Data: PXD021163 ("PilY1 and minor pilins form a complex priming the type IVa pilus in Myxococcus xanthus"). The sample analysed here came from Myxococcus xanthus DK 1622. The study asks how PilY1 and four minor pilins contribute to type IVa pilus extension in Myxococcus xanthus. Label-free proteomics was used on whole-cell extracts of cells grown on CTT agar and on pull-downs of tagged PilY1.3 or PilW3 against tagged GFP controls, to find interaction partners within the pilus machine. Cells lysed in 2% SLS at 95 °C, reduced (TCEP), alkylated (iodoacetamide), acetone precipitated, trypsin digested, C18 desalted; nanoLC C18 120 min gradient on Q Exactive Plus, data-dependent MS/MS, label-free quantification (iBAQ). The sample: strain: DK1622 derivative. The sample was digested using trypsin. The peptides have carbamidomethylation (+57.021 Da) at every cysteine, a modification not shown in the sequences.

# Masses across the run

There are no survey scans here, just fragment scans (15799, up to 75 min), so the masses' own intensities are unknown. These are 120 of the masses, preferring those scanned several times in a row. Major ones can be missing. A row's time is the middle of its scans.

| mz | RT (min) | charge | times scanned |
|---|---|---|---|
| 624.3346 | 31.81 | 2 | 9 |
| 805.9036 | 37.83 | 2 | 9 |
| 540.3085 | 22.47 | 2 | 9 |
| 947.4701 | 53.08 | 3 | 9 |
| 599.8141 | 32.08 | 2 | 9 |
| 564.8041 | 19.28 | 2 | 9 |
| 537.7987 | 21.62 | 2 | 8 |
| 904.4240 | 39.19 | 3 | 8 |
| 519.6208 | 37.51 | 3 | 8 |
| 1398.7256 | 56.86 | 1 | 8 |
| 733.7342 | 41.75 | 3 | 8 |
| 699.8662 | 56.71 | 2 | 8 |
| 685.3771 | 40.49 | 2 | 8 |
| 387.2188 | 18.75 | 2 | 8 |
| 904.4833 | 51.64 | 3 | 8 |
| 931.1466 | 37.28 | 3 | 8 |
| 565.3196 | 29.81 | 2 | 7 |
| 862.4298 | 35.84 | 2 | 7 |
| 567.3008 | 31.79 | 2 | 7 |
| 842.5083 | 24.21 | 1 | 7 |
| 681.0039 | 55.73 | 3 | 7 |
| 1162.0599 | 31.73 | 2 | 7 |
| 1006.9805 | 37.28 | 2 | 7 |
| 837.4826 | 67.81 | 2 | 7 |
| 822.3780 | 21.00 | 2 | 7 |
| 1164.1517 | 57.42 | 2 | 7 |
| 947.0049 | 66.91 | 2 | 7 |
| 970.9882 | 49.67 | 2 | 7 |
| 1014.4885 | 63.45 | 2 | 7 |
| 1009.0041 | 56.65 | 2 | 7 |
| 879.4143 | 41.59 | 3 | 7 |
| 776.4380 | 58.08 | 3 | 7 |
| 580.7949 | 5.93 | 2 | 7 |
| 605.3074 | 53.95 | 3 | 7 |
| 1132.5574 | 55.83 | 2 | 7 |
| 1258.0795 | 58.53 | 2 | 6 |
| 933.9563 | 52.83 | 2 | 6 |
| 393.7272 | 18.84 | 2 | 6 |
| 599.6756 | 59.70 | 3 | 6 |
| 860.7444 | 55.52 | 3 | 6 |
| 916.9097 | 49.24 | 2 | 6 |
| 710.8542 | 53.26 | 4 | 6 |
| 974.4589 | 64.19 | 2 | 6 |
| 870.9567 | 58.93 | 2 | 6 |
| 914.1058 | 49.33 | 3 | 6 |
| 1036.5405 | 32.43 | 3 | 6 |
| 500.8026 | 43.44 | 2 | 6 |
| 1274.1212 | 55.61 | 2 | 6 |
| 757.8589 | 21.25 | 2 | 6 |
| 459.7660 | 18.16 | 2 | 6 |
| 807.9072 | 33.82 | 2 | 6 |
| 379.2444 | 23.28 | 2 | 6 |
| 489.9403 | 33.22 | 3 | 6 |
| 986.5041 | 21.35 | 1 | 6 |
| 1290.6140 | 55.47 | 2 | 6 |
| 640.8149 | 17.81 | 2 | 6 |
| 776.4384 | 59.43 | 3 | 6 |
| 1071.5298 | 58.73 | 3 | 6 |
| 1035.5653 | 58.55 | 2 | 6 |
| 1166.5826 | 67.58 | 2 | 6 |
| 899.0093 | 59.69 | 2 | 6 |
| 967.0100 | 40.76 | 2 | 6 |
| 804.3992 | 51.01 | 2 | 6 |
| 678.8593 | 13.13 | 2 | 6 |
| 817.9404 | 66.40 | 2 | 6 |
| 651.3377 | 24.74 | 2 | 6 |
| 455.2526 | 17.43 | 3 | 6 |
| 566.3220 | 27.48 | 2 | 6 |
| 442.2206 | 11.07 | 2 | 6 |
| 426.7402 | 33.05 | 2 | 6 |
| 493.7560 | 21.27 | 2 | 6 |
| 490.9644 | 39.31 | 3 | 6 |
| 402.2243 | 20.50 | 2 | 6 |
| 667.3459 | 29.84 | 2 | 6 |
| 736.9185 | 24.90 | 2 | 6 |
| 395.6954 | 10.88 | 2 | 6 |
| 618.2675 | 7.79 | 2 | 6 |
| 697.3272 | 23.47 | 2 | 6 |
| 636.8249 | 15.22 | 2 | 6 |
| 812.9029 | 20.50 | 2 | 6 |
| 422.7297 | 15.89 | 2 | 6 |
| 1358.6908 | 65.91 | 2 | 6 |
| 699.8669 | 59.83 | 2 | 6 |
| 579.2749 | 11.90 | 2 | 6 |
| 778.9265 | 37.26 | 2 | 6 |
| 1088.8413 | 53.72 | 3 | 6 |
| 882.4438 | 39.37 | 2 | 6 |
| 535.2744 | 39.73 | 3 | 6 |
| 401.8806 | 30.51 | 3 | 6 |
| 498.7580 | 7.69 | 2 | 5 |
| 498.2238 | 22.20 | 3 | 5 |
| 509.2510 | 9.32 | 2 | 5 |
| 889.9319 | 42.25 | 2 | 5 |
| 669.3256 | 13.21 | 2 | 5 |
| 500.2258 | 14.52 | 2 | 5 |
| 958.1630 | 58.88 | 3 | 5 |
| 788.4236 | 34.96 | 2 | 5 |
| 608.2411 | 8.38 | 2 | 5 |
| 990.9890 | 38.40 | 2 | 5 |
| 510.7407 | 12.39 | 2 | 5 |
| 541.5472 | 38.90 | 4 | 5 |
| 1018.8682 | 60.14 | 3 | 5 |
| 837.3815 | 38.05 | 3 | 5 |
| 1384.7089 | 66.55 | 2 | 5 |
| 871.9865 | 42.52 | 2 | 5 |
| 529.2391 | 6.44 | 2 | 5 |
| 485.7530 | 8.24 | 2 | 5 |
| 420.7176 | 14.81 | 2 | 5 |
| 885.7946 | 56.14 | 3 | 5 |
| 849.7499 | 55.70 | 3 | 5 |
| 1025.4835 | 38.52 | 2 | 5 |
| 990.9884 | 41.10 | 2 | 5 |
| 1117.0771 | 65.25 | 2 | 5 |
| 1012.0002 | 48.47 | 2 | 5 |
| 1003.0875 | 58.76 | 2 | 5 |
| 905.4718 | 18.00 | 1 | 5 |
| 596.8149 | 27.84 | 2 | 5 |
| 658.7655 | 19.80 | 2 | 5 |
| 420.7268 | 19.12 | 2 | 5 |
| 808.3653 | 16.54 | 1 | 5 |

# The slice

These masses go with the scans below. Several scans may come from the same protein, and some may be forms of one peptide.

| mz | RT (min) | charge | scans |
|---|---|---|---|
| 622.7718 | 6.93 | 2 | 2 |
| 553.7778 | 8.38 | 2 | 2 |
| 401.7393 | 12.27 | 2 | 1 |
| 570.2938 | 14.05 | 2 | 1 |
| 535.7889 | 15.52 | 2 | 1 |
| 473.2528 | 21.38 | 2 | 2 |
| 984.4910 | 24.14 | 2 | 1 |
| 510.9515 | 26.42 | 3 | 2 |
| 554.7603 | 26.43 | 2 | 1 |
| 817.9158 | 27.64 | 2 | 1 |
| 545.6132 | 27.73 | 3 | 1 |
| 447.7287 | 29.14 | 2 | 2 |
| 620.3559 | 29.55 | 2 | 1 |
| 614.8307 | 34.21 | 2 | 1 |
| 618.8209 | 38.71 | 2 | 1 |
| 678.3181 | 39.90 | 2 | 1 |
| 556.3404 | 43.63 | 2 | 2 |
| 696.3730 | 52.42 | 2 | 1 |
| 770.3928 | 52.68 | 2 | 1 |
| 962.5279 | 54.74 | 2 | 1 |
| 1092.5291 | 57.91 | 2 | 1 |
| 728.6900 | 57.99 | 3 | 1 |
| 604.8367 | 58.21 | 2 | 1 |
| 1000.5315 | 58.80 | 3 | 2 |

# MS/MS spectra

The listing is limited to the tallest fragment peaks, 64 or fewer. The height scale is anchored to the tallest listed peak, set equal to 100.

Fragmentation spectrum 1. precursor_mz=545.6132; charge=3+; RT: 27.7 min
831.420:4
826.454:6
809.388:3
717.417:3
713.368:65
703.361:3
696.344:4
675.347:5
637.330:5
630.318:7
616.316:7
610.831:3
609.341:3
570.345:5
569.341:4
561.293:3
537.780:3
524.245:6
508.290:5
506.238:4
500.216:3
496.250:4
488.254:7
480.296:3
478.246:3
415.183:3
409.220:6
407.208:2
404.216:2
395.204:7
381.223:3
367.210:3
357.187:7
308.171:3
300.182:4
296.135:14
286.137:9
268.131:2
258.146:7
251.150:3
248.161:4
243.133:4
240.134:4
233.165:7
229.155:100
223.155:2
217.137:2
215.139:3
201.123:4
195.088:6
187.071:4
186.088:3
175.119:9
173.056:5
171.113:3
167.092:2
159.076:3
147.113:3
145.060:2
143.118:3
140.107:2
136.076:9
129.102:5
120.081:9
Top hit: DGLEVTGHIPGAGGAQR (confident)
Annotation:
- 145.060: a2
- 173.056: b2
- 175.119: y1
- 186.088: int(GAG)
- 258.146: a3
- 268.131: b3-H2O
- 286.137: b3
- 296.135: int(TGH)
- 308.171: int(GHI)
- 357.187: y8++
- 395.204: int(VTGH)
- 409.220: int(TGHI)
- 415.183: b4
- 488.254: y5
- 561.293: y12++
- 610.831: y13++
- 616.316: y7
- 675.347: y14++
- 696.344: y8-NH3
- 713.368: y8
- 809.388: b8
- 826.454: y9

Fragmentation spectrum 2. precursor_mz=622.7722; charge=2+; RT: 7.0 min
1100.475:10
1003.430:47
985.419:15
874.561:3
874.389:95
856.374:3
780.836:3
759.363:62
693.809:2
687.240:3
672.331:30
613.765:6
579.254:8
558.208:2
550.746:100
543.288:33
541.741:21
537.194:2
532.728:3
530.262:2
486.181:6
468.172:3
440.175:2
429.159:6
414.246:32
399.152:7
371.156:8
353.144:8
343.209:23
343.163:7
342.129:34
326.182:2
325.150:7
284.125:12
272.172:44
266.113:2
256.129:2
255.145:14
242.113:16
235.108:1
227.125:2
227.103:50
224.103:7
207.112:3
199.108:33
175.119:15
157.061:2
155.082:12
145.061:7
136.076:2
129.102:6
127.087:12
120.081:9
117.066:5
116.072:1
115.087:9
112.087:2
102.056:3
Top hit: SGPEDSEEAAPR (confident)
Annotation:
- 102.056: imm(E)
- 112.087: imm(R-NH3)
- 117.066: a2
- 127.087: int(GP-CO)
- 145.061: b2
- 155.082: int(GP)
- 175.119: y1
- 199.108: int(PE-CO)
- 224.103: b3-H2O
- 227.103: int(PE)
- 242.113: b3
- 255.145: y2-NH3
- 266.113: int(GPE-H2O)
- 272.172: y2
- 284.125: int(GPE)
- 326.182: y3-NH3
- 342.129: int(PED)
- 343.163: a4
- 343.209: y3
- 353.144: b4-H2O
- 371.156: b4
- 399.152: int(GPED)
- 414.246: y4
- 429.159: int(PEDS)
- 468.172: b5-H2O
- 486.181: b5
- 541.741: y10-H2O++
- 543.288: y5
- 550.746: y10++
- 558.208: int(PEDSE)
- 579.254: y11++
- 613.765: p-H2O++
- 672.331: y6
- 759.363: y7
- 856.374: y8-H2O
- 874.389: y8
- 985.419: y9-H2O
- 1003.430: y9
- 1100.475: y10

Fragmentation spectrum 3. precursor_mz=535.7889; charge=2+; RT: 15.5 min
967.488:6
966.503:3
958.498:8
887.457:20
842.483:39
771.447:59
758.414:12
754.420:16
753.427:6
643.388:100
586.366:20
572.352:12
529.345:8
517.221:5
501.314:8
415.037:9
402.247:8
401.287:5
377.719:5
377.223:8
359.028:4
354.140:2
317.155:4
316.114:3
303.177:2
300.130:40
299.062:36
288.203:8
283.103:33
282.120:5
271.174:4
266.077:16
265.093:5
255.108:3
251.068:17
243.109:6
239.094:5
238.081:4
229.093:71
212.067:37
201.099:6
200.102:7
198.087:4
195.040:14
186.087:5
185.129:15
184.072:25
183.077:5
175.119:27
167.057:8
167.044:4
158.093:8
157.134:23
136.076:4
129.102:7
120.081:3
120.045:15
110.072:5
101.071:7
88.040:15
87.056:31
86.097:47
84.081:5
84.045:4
Top hit: NNAQGGGALLR (confident)
Annotation:
- 84.045: imm(Q-NH3)
- 86.097: imm(L/I)
- 87.056: a1
- 101.071: imm(Q)
- 157.134: int(AL-CO)
- 158.093: y1-NH3
- 175.119: y1
- 185.129: int(AL)
- 186.087: int(NA)
- 200.102: int(AQ)
- 201.099: a2
- 212.067: b2-NH3
- 229.093: b2
- 243.109: int(QGG)
- 271.174: y2-NH3
- 282.120: b3-H2O
- 283.103: b3-NH3
- 288.203: y2
- 300.130: b3
- 401.287: y3
- 529.345: y5
- 586.366: y6
- 643.388: y7
- 754.420: y8-NH3
- 771.447: y8
- 842.483: y9

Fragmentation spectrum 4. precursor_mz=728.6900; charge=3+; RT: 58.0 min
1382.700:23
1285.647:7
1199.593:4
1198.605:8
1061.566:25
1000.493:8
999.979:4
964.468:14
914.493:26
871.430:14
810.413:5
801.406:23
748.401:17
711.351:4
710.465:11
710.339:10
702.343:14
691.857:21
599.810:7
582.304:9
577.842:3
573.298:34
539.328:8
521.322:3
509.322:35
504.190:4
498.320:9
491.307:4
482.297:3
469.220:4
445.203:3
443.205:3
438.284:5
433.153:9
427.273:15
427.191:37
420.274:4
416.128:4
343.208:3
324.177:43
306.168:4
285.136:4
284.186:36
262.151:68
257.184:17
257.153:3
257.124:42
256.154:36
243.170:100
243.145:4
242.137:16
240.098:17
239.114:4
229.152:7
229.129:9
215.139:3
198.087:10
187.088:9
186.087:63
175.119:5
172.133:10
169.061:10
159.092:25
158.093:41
Top hit: NAAWMDLPSHFIVEPVDSR (confident)
Annotation:
- 158.093: a2
- 159.092: imm(W)
- 169.061: b2-NH3
- 175.119: y1
- 186.087: b2
- 229.129: a3
- 239.114: b3-H2O
- 240.098: b3-NH3
- 257.124: b3
- 262.151: y2
- 285.136: int(HF)
- 433.153: int(WMD)
- 443.205: b4
- 469.220: int(PSHF)
- 504.190: int(AWMD)
- 573.298: y5
- 582.304: int(PSHFI)
- 599.810: y10++
- 691.857: y12++
- 702.343: y6
- 748.401: y13++
- 801.406: y7
- 871.430: y15++
- 914.493: y8
- 964.468: y16++
- 999.979: y17++
- 1061.566: y9
- 1198.605: y10
- 1285.647: y11
- 1382.700: y12

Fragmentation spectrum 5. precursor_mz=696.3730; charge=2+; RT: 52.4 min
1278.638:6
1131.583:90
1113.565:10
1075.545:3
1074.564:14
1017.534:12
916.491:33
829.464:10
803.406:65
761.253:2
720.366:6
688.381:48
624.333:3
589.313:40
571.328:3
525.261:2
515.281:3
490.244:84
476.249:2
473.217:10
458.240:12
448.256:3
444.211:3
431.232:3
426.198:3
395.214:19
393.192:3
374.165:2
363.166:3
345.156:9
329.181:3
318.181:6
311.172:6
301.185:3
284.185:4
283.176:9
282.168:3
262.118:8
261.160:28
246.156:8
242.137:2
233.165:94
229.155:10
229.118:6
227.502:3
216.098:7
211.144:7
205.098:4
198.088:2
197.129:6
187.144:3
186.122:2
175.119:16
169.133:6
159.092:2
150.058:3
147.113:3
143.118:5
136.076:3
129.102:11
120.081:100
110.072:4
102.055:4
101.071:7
Top hit: LFGGTLDVVPSMR (confident)
Annotation:
- 120.081: imm(F)
- 169.133: int(VP-CO)
- 175.119: y1
- 197.129: int(VP)
- 198.088: int(GGT-H2O)
- 205.098: int(FG)
- 216.098: int(GGT)
- 229.118: int(LD)
- 233.165: a2
- 261.160: b2
- 262.118: int(FGG)
- 318.181: b3
- 329.181: int(GGTL)
- 363.166: int(FGGT)
- 393.192: y3
- 448.256: a5
- 458.240: b5-H2O
- 473.217: y4-NH3
- 476.249: b5
- 490.244: y4
- 571.328: b6-H2O
- 589.313: y5
- 688.381: y6
- 803.406: y7
- 916.491: y8
- 1017.534: y9
- 1074.564: y10
- 1113.565: y11-H2O
- 1131.583: y11

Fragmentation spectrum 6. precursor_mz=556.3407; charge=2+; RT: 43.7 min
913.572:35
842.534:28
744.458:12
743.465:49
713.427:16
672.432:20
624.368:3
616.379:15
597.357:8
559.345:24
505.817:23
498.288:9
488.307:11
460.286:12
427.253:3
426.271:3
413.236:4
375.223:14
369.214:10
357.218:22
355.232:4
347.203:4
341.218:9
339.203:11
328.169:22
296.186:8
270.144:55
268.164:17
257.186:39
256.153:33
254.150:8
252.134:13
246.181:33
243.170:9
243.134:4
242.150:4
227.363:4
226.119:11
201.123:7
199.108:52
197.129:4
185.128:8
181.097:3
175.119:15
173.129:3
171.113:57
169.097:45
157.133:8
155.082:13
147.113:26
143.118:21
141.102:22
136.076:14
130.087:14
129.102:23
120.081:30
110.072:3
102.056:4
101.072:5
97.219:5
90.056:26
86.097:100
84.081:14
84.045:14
Top hit: TPAVALALEVK (confident)
Annotation:
- 84.045: imm(E-H2O)
- 84.081: imm(K-NH3)
- 86.097: imm(L/I)
- 102.056: imm(E)
- 129.102: y1-H2O
- 130.087: y1-NH3
- 141.102: int(PA-CO)
- 147.113: y1
- 157.133: int(AL-CO)
- 169.097: int(PA)
- 171.113: a2
- 181.097: b2-H2O
- 185.128: int(AL)
- 199.108: b2
- 242.150: a3
- 243.134: int(LE)
- 246.181: y2
- 252.134: b3-H2O
- 268.164: int(PAV)
- 270.144: b3
- 339.203: int(PAVA)
- 341.218: a4
- 355.232: int(AVAL)
- 357.218: y3-H2O
- 369.214: b4
- 375.223: y3
- 413.236: int(ALEV)
- 427.253: int(LALE)
- 488.307: y4
- 505.817: y10++
- 559.345: y5
- 624.368: b7
- 672.432: y6
- 743.465: y7
- 842.534: y8
- 913.572: y9

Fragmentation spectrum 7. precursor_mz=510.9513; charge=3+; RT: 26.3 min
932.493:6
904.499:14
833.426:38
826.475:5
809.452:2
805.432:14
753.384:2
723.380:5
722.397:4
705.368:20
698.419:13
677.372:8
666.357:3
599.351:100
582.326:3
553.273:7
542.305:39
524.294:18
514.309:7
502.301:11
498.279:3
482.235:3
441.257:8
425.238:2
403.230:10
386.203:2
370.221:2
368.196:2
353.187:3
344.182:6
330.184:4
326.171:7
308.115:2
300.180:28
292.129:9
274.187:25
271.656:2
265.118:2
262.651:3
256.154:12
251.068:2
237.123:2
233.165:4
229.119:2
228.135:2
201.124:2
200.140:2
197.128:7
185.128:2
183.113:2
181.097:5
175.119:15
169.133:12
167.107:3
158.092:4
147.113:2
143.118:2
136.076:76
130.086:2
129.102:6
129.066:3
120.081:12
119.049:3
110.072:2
Top hit: RVGGATYQVPVEVR (confident)
Annotation:
- 120.081: b2-NH3++
- 129.066: int(GA)
- 136.076: imm(Y)
- 158.092: y1-NH3
- 169.133: int(VP-CO)
- 175.119: y1
- 197.128: int(VP)
- 200.140: int(QV-CO)
- 201.124: int(VE-CO)
- 228.135: int(QV)
- 229.119: int(VE)
- 237.123: int(TY-CO)
- 262.651: b6-H2O++
- 265.118: int(TY)
- 271.656: b6++
- 274.187: y2
- 292.129: int(YQ)
- 300.180: y5++
- 326.171: int(PVE)
- 344.182: b7-H2O++
- 353.187: b7++
- 370.221: b4
- 386.203: y3-NH3
- 403.230: y3
- 425.238: int(VPVE)
- 441.257: b5
- 502.301: y4
- 514.309: a6
- 524.294: b6-H2O
- 542.305: b6
- 582.326: y5-NH3
- 599.351: y5
- 677.372: a7
- 698.419: y6
- 705.368: b7
- 805.432: a8
- 809.452: y7-NH3
- 826.475: y7
- 833.426: b8
- 904.499: a9
- 932.493: b9

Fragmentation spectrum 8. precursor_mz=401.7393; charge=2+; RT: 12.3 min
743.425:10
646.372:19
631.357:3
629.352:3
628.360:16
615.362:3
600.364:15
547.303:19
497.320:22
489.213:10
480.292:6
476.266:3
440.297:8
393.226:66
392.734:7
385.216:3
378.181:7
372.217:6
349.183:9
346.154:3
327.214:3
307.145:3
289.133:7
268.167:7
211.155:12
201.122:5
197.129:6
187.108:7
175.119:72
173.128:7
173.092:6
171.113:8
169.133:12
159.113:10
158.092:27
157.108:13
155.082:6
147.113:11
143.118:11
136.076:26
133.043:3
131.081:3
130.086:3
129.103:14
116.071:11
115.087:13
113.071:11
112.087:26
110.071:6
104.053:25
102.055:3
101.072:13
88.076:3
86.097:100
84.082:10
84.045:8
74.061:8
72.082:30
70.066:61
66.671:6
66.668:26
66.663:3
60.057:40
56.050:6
Top hit: RVALGMR (confident)
Annotation:
- 72.082: imm(V)
- 86.097: imm(L/I)
- 104.053: imm(M)
- 112.087: imm(R-NH3)
- 143.118: int(VA-CO)
- 157.108: y1-H2O
- 158.092: y1-NH3
- 171.113: int(VA)
- 175.119: y1
- 289.133: y2-NH3
- 327.214: b3
- 346.154: y3-NH3
- 392.734: p-H2O++
- 393.226: p-NH3++
- 440.297: b4
- 476.266: y4
- 480.292: b5-NH3
- 497.320: b5
- 547.303: y5
- 600.364: a6
- 628.360: b6
- 646.372: y6

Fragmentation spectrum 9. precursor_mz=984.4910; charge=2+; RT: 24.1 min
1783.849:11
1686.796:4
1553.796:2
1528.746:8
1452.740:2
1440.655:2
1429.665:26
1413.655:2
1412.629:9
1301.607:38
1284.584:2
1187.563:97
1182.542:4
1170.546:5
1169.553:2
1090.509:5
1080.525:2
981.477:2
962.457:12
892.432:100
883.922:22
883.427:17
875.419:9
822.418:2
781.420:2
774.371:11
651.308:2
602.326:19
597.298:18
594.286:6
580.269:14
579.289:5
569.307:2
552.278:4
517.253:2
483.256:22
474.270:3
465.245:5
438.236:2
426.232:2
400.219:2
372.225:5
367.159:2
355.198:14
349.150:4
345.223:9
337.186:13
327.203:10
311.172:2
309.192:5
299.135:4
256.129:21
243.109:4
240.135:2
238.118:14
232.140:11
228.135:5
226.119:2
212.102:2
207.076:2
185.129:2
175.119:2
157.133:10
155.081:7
Top hit: AIPGTVQNPQSTGDQELGR (confident)
Annotation:
- 155.081: int(PG)
- 157.133: a2
- 175.119: y1
- 185.129: b2
- 212.102: int(NP)
- 226.119: int(PQ)
- 228.135: int(VQ)
- 232.140: y2
- 238.118: int(PGT-H2O)
- 243.109: int(QN)
- 256.129: int(PGT)
- 345.223: y3
- 355.198: int(PGTV)
- 474.270: y4
- 483.256: int(PGTVQ)
- 594.286: y11++
- 597.298: int(PGTVQN)
- 602.326: y5
- 651.308: y12++
- 774.371: y7
- 781.420: b8
- 875.419: y8
- 883.427: y17-H2O++
- 883.922: y17-NH3++
- 892.432: y17++
- 962.457: y9
- 1090.509: y10
- 1169.553: y11-H2O
- 1170.546: y11-NH3
- 1187.563: y11
- 1284.584: y12-NH3
- 1301.607: y12
- 1412.629: y13-NH3
- 1429.665: y13
- 1528.746: y14
- 1686.796: y16
- 1783.849: y17

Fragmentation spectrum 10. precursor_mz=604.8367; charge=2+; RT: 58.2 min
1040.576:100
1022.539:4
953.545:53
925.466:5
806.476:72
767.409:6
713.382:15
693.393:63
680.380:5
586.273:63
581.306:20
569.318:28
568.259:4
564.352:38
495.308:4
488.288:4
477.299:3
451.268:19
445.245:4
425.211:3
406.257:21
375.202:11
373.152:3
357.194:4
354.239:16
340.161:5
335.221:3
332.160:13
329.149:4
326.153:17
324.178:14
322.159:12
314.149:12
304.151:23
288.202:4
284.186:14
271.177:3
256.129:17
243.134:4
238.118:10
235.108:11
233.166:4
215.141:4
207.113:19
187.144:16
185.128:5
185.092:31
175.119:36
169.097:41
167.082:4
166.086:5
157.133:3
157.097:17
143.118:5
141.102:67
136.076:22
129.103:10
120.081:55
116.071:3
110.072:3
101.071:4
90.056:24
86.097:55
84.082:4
Top hit: APSFLELYIR (confident)
Annotation:
- 86.097: imm(L/I)
- 120.081: imm(F)
- 136.076: imm(Y)
- 141.102: a2
- 157.097: int(PS-CO)
- 167.082: int(PS-H2O)
- 169.097: b2
- 175.119: y1
- 185.092: int(PS)
- 207.113: int(SF-CO)
- 215.141: int(LE-CO)
- 235.108: int(SF)
- 238.118: b3-H2O
- 243.134: int(LE)
- 256.129: b3
- 271.177: y2-NH3
- 288.202: y2
- 314.149: int(PSF-H2O)
- 332.160: int(PSF)
- 445.245: int(PSFL)
- 451.268: y3
- 564.352: y4
- 569.318: y9++
- 693.393: y5
- 806.476: y6
- 953.545: y7
- 1040.576: y8

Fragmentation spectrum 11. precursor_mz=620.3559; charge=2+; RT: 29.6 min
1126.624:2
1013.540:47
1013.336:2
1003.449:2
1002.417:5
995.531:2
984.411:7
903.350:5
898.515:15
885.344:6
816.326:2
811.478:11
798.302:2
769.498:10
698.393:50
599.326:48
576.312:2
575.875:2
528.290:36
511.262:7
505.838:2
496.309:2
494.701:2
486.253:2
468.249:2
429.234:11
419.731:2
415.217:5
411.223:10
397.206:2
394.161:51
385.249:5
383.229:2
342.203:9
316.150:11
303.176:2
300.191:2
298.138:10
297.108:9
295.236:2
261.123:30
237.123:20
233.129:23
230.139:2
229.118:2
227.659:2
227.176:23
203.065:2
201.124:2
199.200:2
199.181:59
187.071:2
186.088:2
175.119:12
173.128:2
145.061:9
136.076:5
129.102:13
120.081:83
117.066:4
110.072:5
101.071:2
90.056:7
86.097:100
Top hit: IIDSLVAPQQR (confident)
Annotation:
- 86.097: imm(L/I)
- 101.071: imm(Q)
- 173.128: int(SL-CO)
- 175.119: y1
- 199.181: a2
- 201.124: int(SL)
- 203.065: int(DS)
- 227.176: b2
- 229.118: int(ID)
- 298.138: int(IDS-H2O)
- 300.191: int(SLV)
- 303.176: y2
- 316.150: int(IDS)
- 342.203: b3
- 411.223: b4-H2O
- 415.217: int(DSLV)
- 429.234: b4
- 511.262: y4-NH3
- 528.290: y4
- 599.326: y5
- 698.393: y6
- 811.478: y7
- 898.515: y8
- 995.531: y9-H2O
- 1013.540: y9
- 1126.624: y10

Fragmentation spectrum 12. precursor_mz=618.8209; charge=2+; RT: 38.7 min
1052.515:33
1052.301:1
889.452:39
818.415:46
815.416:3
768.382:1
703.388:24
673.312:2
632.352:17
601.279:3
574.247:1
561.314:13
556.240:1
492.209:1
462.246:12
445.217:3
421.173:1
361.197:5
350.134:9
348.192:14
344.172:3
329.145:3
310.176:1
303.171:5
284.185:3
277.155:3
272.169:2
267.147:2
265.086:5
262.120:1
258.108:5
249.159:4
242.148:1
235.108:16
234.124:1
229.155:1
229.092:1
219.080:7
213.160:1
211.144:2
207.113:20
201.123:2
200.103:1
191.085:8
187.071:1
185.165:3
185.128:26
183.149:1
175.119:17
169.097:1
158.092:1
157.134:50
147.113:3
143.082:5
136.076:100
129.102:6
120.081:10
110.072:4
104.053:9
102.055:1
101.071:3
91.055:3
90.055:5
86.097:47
Top hit: ALYADAAVTWR (confident)
Annotation:
- 86.097: imm(L/I)
- 136.076: imm(Y)
- 143.082: int(AA)
- 157.134: a2
- 158.092: y1-NH3
- 175.119: y1
- 185.128: b2
- 187.071: int(AD)
- 201.123: int(VT)
- 207.113: int(YA-CO)
- 235.108: int(YA)
- 242.148: int(AAV)
- 249.159: int(LY-CO)
- 258.108: int(ADA)
- 277.155: int(LY)
- 329.145: int(ADAA)
- 344.172: y2-NH3
- 348.192: b3
- 350.134: int(YAD)
- 361.197: y2
- 421.173: int(YADA)
- 445.217: y3-NH3
- 462.246: y3
- 561.314: y4
- 632.352: y5
- 703.388: y6
- 818.415: y7
- 889.452: y8
- 1052.515: y9

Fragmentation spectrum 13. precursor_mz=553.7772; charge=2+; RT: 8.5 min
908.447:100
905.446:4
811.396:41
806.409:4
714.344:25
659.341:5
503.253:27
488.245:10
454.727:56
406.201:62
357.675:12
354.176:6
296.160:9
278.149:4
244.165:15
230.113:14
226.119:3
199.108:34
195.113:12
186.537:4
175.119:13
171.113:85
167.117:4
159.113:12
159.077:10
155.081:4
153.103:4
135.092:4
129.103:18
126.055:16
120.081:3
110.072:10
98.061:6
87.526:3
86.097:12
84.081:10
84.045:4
Top hit: TPPPPESPER (confident)
Annotation:
- 84.045: imm(E-H2O)
- 167.117: int(PP-CO)
- 171.113: a2
- 175.119: y1
- 195.113: int(PP)
- 199.108: b2
- 278.149: b3-H2O
- 296.160: b3
- 357.675: y6++
- 406.201: y7++
- 454.727: y8++
- 488.245: y4
- 503.253: y9++
- 714.344: y6
- 811.396: y7
- 908.447: y8

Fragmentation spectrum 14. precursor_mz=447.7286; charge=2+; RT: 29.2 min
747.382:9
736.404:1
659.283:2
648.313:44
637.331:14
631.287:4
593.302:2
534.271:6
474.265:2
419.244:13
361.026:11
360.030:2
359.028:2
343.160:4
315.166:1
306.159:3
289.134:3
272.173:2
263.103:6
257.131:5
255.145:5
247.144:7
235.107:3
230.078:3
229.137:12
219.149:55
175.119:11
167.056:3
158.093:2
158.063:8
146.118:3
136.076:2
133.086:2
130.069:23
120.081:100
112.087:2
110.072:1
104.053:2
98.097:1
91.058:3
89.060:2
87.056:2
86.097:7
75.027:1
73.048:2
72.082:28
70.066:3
Top hit: FVNDLMR (confident)
Annotation:
- 72.082: imm(V)
- 86.097: imm(L/I)
- 87.056: imm(N)
- 104.053: imm(M)
- 112.087: imm(R-NH3)
- 120.081: imm(F)
- 158.093: y1-NH3
- 175.119: y1
- 219.149: a2
- 230.078: int(ND)
- 247.144: b2
- 289.134: y2-NH3
- 306.159: y2
- 343.160: int(NDL)
- 419.244: y3
- 534.271: y4
- 631.287: y5-NH3
- 648.313: y5
- 747.382: y6

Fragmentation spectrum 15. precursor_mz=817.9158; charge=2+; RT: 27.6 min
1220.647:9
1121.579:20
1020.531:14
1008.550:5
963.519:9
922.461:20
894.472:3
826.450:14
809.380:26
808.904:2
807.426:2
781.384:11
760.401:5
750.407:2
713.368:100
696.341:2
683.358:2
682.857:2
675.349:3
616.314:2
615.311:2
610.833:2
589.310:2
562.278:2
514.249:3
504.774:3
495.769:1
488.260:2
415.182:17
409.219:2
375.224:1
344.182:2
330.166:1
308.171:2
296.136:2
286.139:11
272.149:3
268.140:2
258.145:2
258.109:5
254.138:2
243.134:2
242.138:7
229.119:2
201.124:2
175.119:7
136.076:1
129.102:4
Same neutral mass as scan 1, in a different charge state and at about the same time. Shared peaks include that scan's b8, y1, y5, y7, y8, y9, y13++ and y14++.
Top hit: DGLEVTGHIPGAGGAQR (confident)
Annotation:
- 175.119: y1
- 201.124: int(VT)
- 229.119: int(EV)
- 243.134: int(LE)
- 258.145: a3
- 286.139: b3
- 296.136: int(TGH)
- 308.171: int(GHI)
- 330.166: int(EVT)
- 409.219: int(TGHI)
- 415.182: b4
- 488.260: y5
- 514.249: b5
- 610.833: y13++
- 616.314: y7
- 675.349: y14++
- 696.341: y8-NH3
- 713.368: y8
- 760.401: y16++
- 781.384: a8
- 808.904: p-H2O++
- 809.380: b8
- 826.450: y9
- 894.472: a9
- 922.461: b9
- 963.519: y10
- 1020.531: y11
- 1121.579: y12
- 1220.647: y13

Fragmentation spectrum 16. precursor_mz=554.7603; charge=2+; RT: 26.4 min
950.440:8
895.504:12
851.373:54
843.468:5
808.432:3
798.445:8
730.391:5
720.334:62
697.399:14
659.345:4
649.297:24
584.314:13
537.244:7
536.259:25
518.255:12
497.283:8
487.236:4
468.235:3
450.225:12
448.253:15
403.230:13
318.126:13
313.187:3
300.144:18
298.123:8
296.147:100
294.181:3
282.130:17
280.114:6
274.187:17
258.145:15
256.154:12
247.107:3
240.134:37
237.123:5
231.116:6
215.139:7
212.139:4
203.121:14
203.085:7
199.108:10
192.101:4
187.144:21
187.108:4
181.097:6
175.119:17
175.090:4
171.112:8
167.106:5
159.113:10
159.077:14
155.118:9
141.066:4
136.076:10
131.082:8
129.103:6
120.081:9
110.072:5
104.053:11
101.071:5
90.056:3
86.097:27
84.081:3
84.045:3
Top hit: ASVMAMDEVR (confident)
Annotation:
- 84.045: imm(E-H2O)
- 104.053: imm(M)
- 131.082: a2
- 141.066: b2-H2O
- 159.077: b2
- 175.119: y1
- 240.134: b3-H2O
- 258.145: b3
- 274.187: y2
- 403.230: y3
- 518.255: y4
- 649.297: y5
- 720.334: y6
- 851.373: y7
- 950.440: y8

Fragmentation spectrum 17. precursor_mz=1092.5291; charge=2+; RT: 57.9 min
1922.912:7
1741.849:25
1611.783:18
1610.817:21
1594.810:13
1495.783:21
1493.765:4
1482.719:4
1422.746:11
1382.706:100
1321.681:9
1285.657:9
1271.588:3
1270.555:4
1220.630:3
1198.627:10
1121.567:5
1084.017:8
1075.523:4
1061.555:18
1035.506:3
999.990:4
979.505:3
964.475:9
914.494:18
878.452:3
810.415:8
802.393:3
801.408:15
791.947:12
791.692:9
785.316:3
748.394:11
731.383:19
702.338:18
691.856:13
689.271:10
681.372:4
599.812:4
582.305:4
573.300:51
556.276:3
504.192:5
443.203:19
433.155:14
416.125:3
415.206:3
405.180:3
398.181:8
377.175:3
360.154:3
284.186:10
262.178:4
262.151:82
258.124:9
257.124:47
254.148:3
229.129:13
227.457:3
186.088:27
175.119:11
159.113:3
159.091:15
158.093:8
Same neutral mass as scan 4, in a different charge state and at about the same time. Recurring here: scan 4's y10, y10++, y11, y12, y12++, y13++, y16++ and y17++.
Top hit: NAAWMDLPSHFIVEPVDSR (confident)
Annotation:
- 158.093: a2
- 159.091: imm(W)
- 175.119: y1
- 186.088: b2
- 229.129: a3
- 257.124: b3
- 258.124: int(AW)
- 262.151: y2
- 360.154: y3-NH3
- 377.175: y3
- 415.206: a4
- 433.155: int(WMD)
- 443.203: b4
- 504.192: int(AWMD)
- 556.276: y5-NH3
- 573.300: y5
- 582.305: int(PSHFI)
- 599.812: y10++
- 681.372: int(PSHFIV)
- 689.271: b6
- 691.856: y12++
- 702.338: y6
- 748.394: y13++
- 801.408: y7
- 914.494: y8
- 964.475: y16++
- 999.990: y17++
- 1035.506: y18++
- 1061.555: y9
- 1084.017: p-NH3++
- 1198.627: y10
- 1270.555: b11
- 1285.657: y11
- 1382.706: y12
- 1482.719: b13
- 1495.783: y13
- 1610.817: y14
- 1611.783: b14
- 1741.849: y15
- 1922.912: b17

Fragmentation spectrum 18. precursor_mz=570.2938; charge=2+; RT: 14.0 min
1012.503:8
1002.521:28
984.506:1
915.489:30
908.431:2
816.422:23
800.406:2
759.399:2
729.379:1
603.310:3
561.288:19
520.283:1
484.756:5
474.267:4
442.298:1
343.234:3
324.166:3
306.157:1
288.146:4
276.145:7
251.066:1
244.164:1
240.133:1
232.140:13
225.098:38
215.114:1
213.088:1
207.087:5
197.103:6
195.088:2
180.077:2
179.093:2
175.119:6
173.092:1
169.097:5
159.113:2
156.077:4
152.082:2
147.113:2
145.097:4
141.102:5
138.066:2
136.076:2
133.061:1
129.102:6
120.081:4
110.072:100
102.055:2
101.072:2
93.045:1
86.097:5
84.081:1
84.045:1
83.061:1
Top hit: HSVGGVELEGR (confident)
Annotation:
- 84.045: imm(E-H2O)
- 86.097: imm(L/I)
- 102.055: imm(E)
- 110.072: imm(H)
- 175.119: y1
- 197.103: a2
- 207.087: b2-H2O
- 215.114: y2-NH3
- 225.098: b2
- 232.140: y2
- 306.157: b3-H2O
- 324.166: b3
- 474.267: y4
- 561.288: p-H2O++
- 603.310: y5
- 759.399: y7
- 816.422: y8
- 915.489: y9
- 984.506: y10-H2O
- 1002.521: y10

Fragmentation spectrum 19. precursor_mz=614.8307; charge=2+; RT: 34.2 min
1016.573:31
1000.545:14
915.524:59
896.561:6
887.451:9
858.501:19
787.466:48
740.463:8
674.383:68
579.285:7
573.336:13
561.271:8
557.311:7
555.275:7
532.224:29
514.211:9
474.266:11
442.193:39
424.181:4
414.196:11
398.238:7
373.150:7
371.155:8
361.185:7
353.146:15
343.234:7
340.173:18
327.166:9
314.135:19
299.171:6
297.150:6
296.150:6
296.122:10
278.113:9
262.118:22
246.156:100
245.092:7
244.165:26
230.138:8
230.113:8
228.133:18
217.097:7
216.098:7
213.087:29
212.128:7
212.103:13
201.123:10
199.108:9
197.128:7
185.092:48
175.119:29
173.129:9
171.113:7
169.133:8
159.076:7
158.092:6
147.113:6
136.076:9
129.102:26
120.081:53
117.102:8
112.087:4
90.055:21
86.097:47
Top hit: DPTGAITVIDAR (confident)
Annotation:
- 86.097: imm(L/I)
- 112.087: imm(R-NH3)
- 158.092: y1-NH3
- 159.076: int(TG)
- 171.113: int(PT-CO)
- 173.129: int(TV-CO)
- 175.119: y1
- 185.092: a2
- 199.108: int(PT)
- 201.123: int(TV)
- 212.103: int(TGA-H2O)
- 213.087: b2
- 230.113: int(TGA)
- 246.156: y2
- 296.122: b3-H2O
- 314.135: b3
- 327.166: int(PTGA)
- 353.146: b4-H2O
- 361.185: y3
- 371.155: b4
- 414.196: a5
- 424.181: b5-H2O
- 442.193: b5
- 474.266: y4
- 555.275: b6
- 557.311: y11++
- 573.336: y5
- 674.383: y6
- 787.466: y7
- 858.501: y8
- 915.524: y9
- 1016.573: y10

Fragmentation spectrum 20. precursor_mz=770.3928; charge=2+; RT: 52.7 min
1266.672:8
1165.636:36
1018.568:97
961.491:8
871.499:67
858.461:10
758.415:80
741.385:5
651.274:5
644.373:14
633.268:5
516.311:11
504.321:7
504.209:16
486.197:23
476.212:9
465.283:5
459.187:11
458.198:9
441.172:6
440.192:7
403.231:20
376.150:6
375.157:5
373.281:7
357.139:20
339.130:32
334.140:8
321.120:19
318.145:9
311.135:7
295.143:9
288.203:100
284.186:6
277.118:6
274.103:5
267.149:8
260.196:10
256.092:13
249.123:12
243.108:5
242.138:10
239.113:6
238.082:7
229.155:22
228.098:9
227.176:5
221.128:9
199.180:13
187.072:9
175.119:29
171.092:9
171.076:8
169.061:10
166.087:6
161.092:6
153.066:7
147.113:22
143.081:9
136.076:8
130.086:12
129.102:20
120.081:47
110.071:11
Top hit: EGSTFFINQIDIR (confident)
Annotation:
- 120.081: imm(F)
- 169.061: b2-H2O
- 175.119: y1
- 187.072: b2
- 221.128: int(TF-CO)
- 243.108: int(NQ)
- 249.123: int(TF)
- 256.092: b3-H2O
- 267.149: int(FF-CO)
- 274.103: b3
- 288.203: y2
- 295.143: int(FF)
- 357.139: b4-H2O
- 403.231: y3
- 504.209: b5-H2O
- 516.311: y4
- 644.373: y5
- 651.274: b6-H2O
- 741.385: y6-NH3
- 758.415: y6
- 871.499: y7
- 1018.568: y8
- 1165.636: y9

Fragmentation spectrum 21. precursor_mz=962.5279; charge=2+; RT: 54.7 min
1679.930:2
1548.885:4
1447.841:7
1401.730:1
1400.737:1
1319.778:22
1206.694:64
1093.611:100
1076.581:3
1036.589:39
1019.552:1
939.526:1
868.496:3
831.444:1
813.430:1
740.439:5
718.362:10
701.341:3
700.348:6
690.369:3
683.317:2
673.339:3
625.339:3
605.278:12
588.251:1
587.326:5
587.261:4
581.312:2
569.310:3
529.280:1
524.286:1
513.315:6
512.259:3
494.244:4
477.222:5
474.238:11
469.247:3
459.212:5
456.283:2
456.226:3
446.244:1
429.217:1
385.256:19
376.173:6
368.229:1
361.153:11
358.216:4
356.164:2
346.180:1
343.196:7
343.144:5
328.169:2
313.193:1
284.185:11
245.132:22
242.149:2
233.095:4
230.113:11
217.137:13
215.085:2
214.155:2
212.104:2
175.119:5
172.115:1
Top hit: MLMTQIIGPAQNIQPIR (confident)
Annotation:
- 175.119: y1
- 212.104: int(TQ-H2O)
- 214.155: int(QI-CO)
- 215.085: int(MT-H2O)
- 217.137: a2
- 230.113: int(TQ)
- 233.095: int(MT)
- 242.149: int(QI)
- 245.132: b2
- 328.169: int(LMT-H2O)
- 343.144: int(MTQ-H2O)
- 343.196: int(TQI)
- 346.180: int(LMT)
- 361.153: int(MTQ)
- 368.229: y3-NH3
- 376.173: b3
- 385.256: y3
- 456.283: int(TQII)
- 459.212: b4-H2O
- 474.238: int(LMTQ)
- 477.222: b4
- 513.315: y4
- 524.286: int(PAQNI)
- 588.251: b5-NH3
- 605.278: b5
- 690.369: a6
- 700.348: b6-H2O
- 701.341: b6-NH3
- 718.362: b6
- 740.439: y6
- 813.430: b7-H2O
- 831.444: b7
- 868.496: y7
- 1036.589: y9
- 1076.581: y10-NH3
- 1093.611: y10
- 1206.694: y11
- 1319.778: y12
- 1447.841: y13
- 1548.885: y14
- 1679.930: y15

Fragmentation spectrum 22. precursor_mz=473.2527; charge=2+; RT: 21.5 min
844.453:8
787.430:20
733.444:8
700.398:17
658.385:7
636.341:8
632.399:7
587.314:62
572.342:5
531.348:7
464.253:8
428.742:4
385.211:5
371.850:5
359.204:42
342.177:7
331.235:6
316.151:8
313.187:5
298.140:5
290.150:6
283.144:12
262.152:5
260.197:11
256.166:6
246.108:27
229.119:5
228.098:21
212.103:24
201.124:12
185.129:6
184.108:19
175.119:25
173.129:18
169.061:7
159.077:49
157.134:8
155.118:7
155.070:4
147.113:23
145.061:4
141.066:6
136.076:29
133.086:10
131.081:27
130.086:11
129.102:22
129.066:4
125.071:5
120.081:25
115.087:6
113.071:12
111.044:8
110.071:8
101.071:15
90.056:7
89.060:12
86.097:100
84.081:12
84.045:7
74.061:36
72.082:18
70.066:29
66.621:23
Top hit: TGSLDLPSR (confident)
Annotation:
- 70.066: imm(P)
- 74.061: a1
- 86.097: imm(L/I)
- 131.081: a2
- 141.066: b2-H2O
- 145.061: int(GS)
- 159.077: b2
- 173.129: int(SL-CO)
- 175.119: y1
- 201.124: int(SL)
- 228.098: b3-H2O
- 229.119: int(LD)
- 246.108: b3
- 262.152: y2
- 298.140: int(SLD-H2O)
- 316.151: int(SLD)
- 342.177: y3-NH3
- 359.204: y3
- 385.211: y7-H2O++
- 464.253: p-H2O++
- 700.398: y6
- 787.430: y7
- 844.453: y8

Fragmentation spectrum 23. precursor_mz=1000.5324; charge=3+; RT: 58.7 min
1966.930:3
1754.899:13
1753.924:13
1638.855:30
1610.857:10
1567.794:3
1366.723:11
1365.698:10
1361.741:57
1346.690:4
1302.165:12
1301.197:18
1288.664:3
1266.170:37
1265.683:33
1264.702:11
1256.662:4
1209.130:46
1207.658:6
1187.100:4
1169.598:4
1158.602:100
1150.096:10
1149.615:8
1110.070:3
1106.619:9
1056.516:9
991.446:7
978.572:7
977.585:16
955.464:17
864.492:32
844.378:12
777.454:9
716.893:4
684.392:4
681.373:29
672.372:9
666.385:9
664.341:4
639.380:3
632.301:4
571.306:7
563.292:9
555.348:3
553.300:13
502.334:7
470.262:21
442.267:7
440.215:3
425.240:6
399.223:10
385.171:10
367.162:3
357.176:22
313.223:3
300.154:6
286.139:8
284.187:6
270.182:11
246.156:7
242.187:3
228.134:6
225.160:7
Top hit: IGVEALTPPRPDGTYAPGTEISFQLTLR (confident)
Annotation:
- 242.187: a3
- 270.182: b3
- 286.139: int(GVE)
- 300.154: int(VEA)
- 357.176: int(GVEA)
- 385.171: int(PGTE)
- 399.223: b4
- 442.267: a5
- 470.262: b5
- 502.334: y4
- 563.292: int(PPRPD)
- 666.385: b7-H2O
- 672.372: y12-H2O++
- 681.373: y12++
- 684.392: b7
- 716.893: y13++
- 777.454: y6
- 864.492: y7
- 977.585: y8
- 1106.619: y9
- 1110.070: y20++
- 1149.615: y21-H2O++
- 1150.096: y21-NH3++
- 1158.602: y21++
- 1207.658: y10
- 1209.130: y22++
- 1256.662: y23-H2O++
- 1264.702: y11
- 1265.683: y23++
- 1301.197: y24++
- 1361.741: y12
- 1365.698: y25++
- 1567.794: b15
- 1610.857: a16
- 1638.855: b16
- 1753.924: y16

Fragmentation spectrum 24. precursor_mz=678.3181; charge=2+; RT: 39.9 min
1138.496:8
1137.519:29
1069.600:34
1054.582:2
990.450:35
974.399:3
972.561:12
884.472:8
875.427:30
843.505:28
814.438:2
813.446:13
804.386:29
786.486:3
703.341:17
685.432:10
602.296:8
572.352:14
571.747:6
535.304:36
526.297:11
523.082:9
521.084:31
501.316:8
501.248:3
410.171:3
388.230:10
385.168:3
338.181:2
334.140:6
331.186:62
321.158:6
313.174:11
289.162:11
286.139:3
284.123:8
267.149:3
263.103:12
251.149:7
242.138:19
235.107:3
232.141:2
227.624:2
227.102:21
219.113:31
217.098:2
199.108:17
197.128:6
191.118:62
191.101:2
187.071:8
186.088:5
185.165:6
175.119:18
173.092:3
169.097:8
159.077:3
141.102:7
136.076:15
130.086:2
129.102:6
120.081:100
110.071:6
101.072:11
Top hit: AFFDATTTYYR (confident)
Annotation:
- 120.081: imm(F)
- 136.076: imm(Y)
- 173.092: int(AT)
- 175.119: y1
- 191.118: a2
- 219.113: b2
- 235.107: int(FD-CO)
- 263.103: int(FD)
- 321.158: y2-NH3
- 334.140: int(FDA)
- 338.181: y2
- 410.171: int(FFD)
- 501.248: y3
- 602.296: y4
- 703.341: y5
- 804.386: y6
- 875.427: y7
- 990.450: y8
- 1137.519: y9
Probable second peptide in the scan: ADVPEGTLALVGGR/2 at m/z 677.87, with b2 187.071, y2 232.141, b3 286.139, y3 289.162, y4 388.230, y5 501.316, y6 572.352, y7 685.432, y8 786.486, y9 843.505, y11 1069.600

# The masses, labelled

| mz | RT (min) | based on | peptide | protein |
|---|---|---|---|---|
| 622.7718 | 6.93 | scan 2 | SGPEDSEEAAPR | TonB-dependent receptor (Q1CY23) |
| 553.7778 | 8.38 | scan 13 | TPPPPESPER | TonB-dependent receptor (Q1CY23) |
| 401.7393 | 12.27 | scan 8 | RVALGMR | rpsG |
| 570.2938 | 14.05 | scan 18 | HSVGGVELEGR | TonB-dependent receptor (Q1CY23) |
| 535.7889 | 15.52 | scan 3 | NNAQGGGALLR | TonB-dependent receptor (Q1CY23) |
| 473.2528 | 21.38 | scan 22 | TGSLDLPSR | TonB-dependent receptor (Q1CY23) |
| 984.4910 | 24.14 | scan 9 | AIPGTVQNPQSTGDQELGR | TonB-dependent receptor (Q1CY23) |
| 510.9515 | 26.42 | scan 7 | RVGGATYQVPVEVR | rpsG |
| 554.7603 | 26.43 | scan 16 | ASVMAMDEVR | TonB-dependent receptor (Q1CY23) |
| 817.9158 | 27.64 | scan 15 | DGLEVTGHIPGAGGAQR | TonB-dependent receptor (Q1CY23) |
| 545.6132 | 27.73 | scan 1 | DGLEVTGHIPGAGGAQR | TonB-dependent receptor (Q1CY23) |
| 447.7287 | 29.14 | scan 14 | FVNDLMR | rpsG |
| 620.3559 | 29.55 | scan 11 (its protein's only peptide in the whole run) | IIDSLVAPQQR | Lipoprotein (Q1D573) (rests on one peptide) |
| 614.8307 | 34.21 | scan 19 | DPTGAITVIDAR | TonB-dependent receptor (Q1CY23) |
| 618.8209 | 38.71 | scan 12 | ALYADAAVTWR | TonB-dependent receptor (Q1CY23) |
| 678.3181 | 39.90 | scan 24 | AFFDATTTYYR | Uncharacterized protein (Q1DEC2) |
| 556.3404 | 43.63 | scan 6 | TPAVALALEVK | Uncharacterized protein (Q1DEC2) |
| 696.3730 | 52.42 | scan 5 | LFGGTLDVVPSMR | TonB-dependent receptor (Q1CY23) |
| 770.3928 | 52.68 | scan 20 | EGSTFFINQIDIR | Uncharacterized protein (Q1DEC2) |
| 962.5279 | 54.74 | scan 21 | MLMTQIIGPAQNIQPIR | Uncharacterized protein (Q1DEC2) |
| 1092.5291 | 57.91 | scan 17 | NAAWMDLPSHFIVEPVDSR | Uncharacterized protein (Q1DEC2) |
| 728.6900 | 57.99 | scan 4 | NAAWMDLPSHFIVEPVDSR | Uncharacterized protein (Q1DEC2) |
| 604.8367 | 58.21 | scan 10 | APSFLELYIR | TonB-dependent receptor (Q1CY23) |
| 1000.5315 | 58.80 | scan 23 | IGVEALTPPRPDGTYAPGTEISFQLTLR | Uncharacterized protein (Q1DEC2) |

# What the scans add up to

- Scans 1, 2, 3, 5, 9, 10, 12, 13, 15, 16, 18, 19 and 22: 12 peptides of TonB-dependent receptor (MXAN_6579, Q1CY23). These scans cover residues 42-51, 53-64, 232-242, 265-283, 309-336, 370-392, 428-437, 452-474 and 586-594 of its 669 residues.
- Scans 4, 6, 17, 20, 21, 23 and 24: 6 peptides of Uncharacterized protein (MXAN_0735, Q1DEC2). These scans cover residues 93-103, 114-126, 176-194, 304-331, 364-374 and 381-397 of its 631 residues.
- Scans 7, 8 and 14: 3 peptides of Small ribosomal subunit protein uS7 (rpsG, Q1D778). These scans cover residues 26-32, 79-92 and 96-102 of its 156 residues.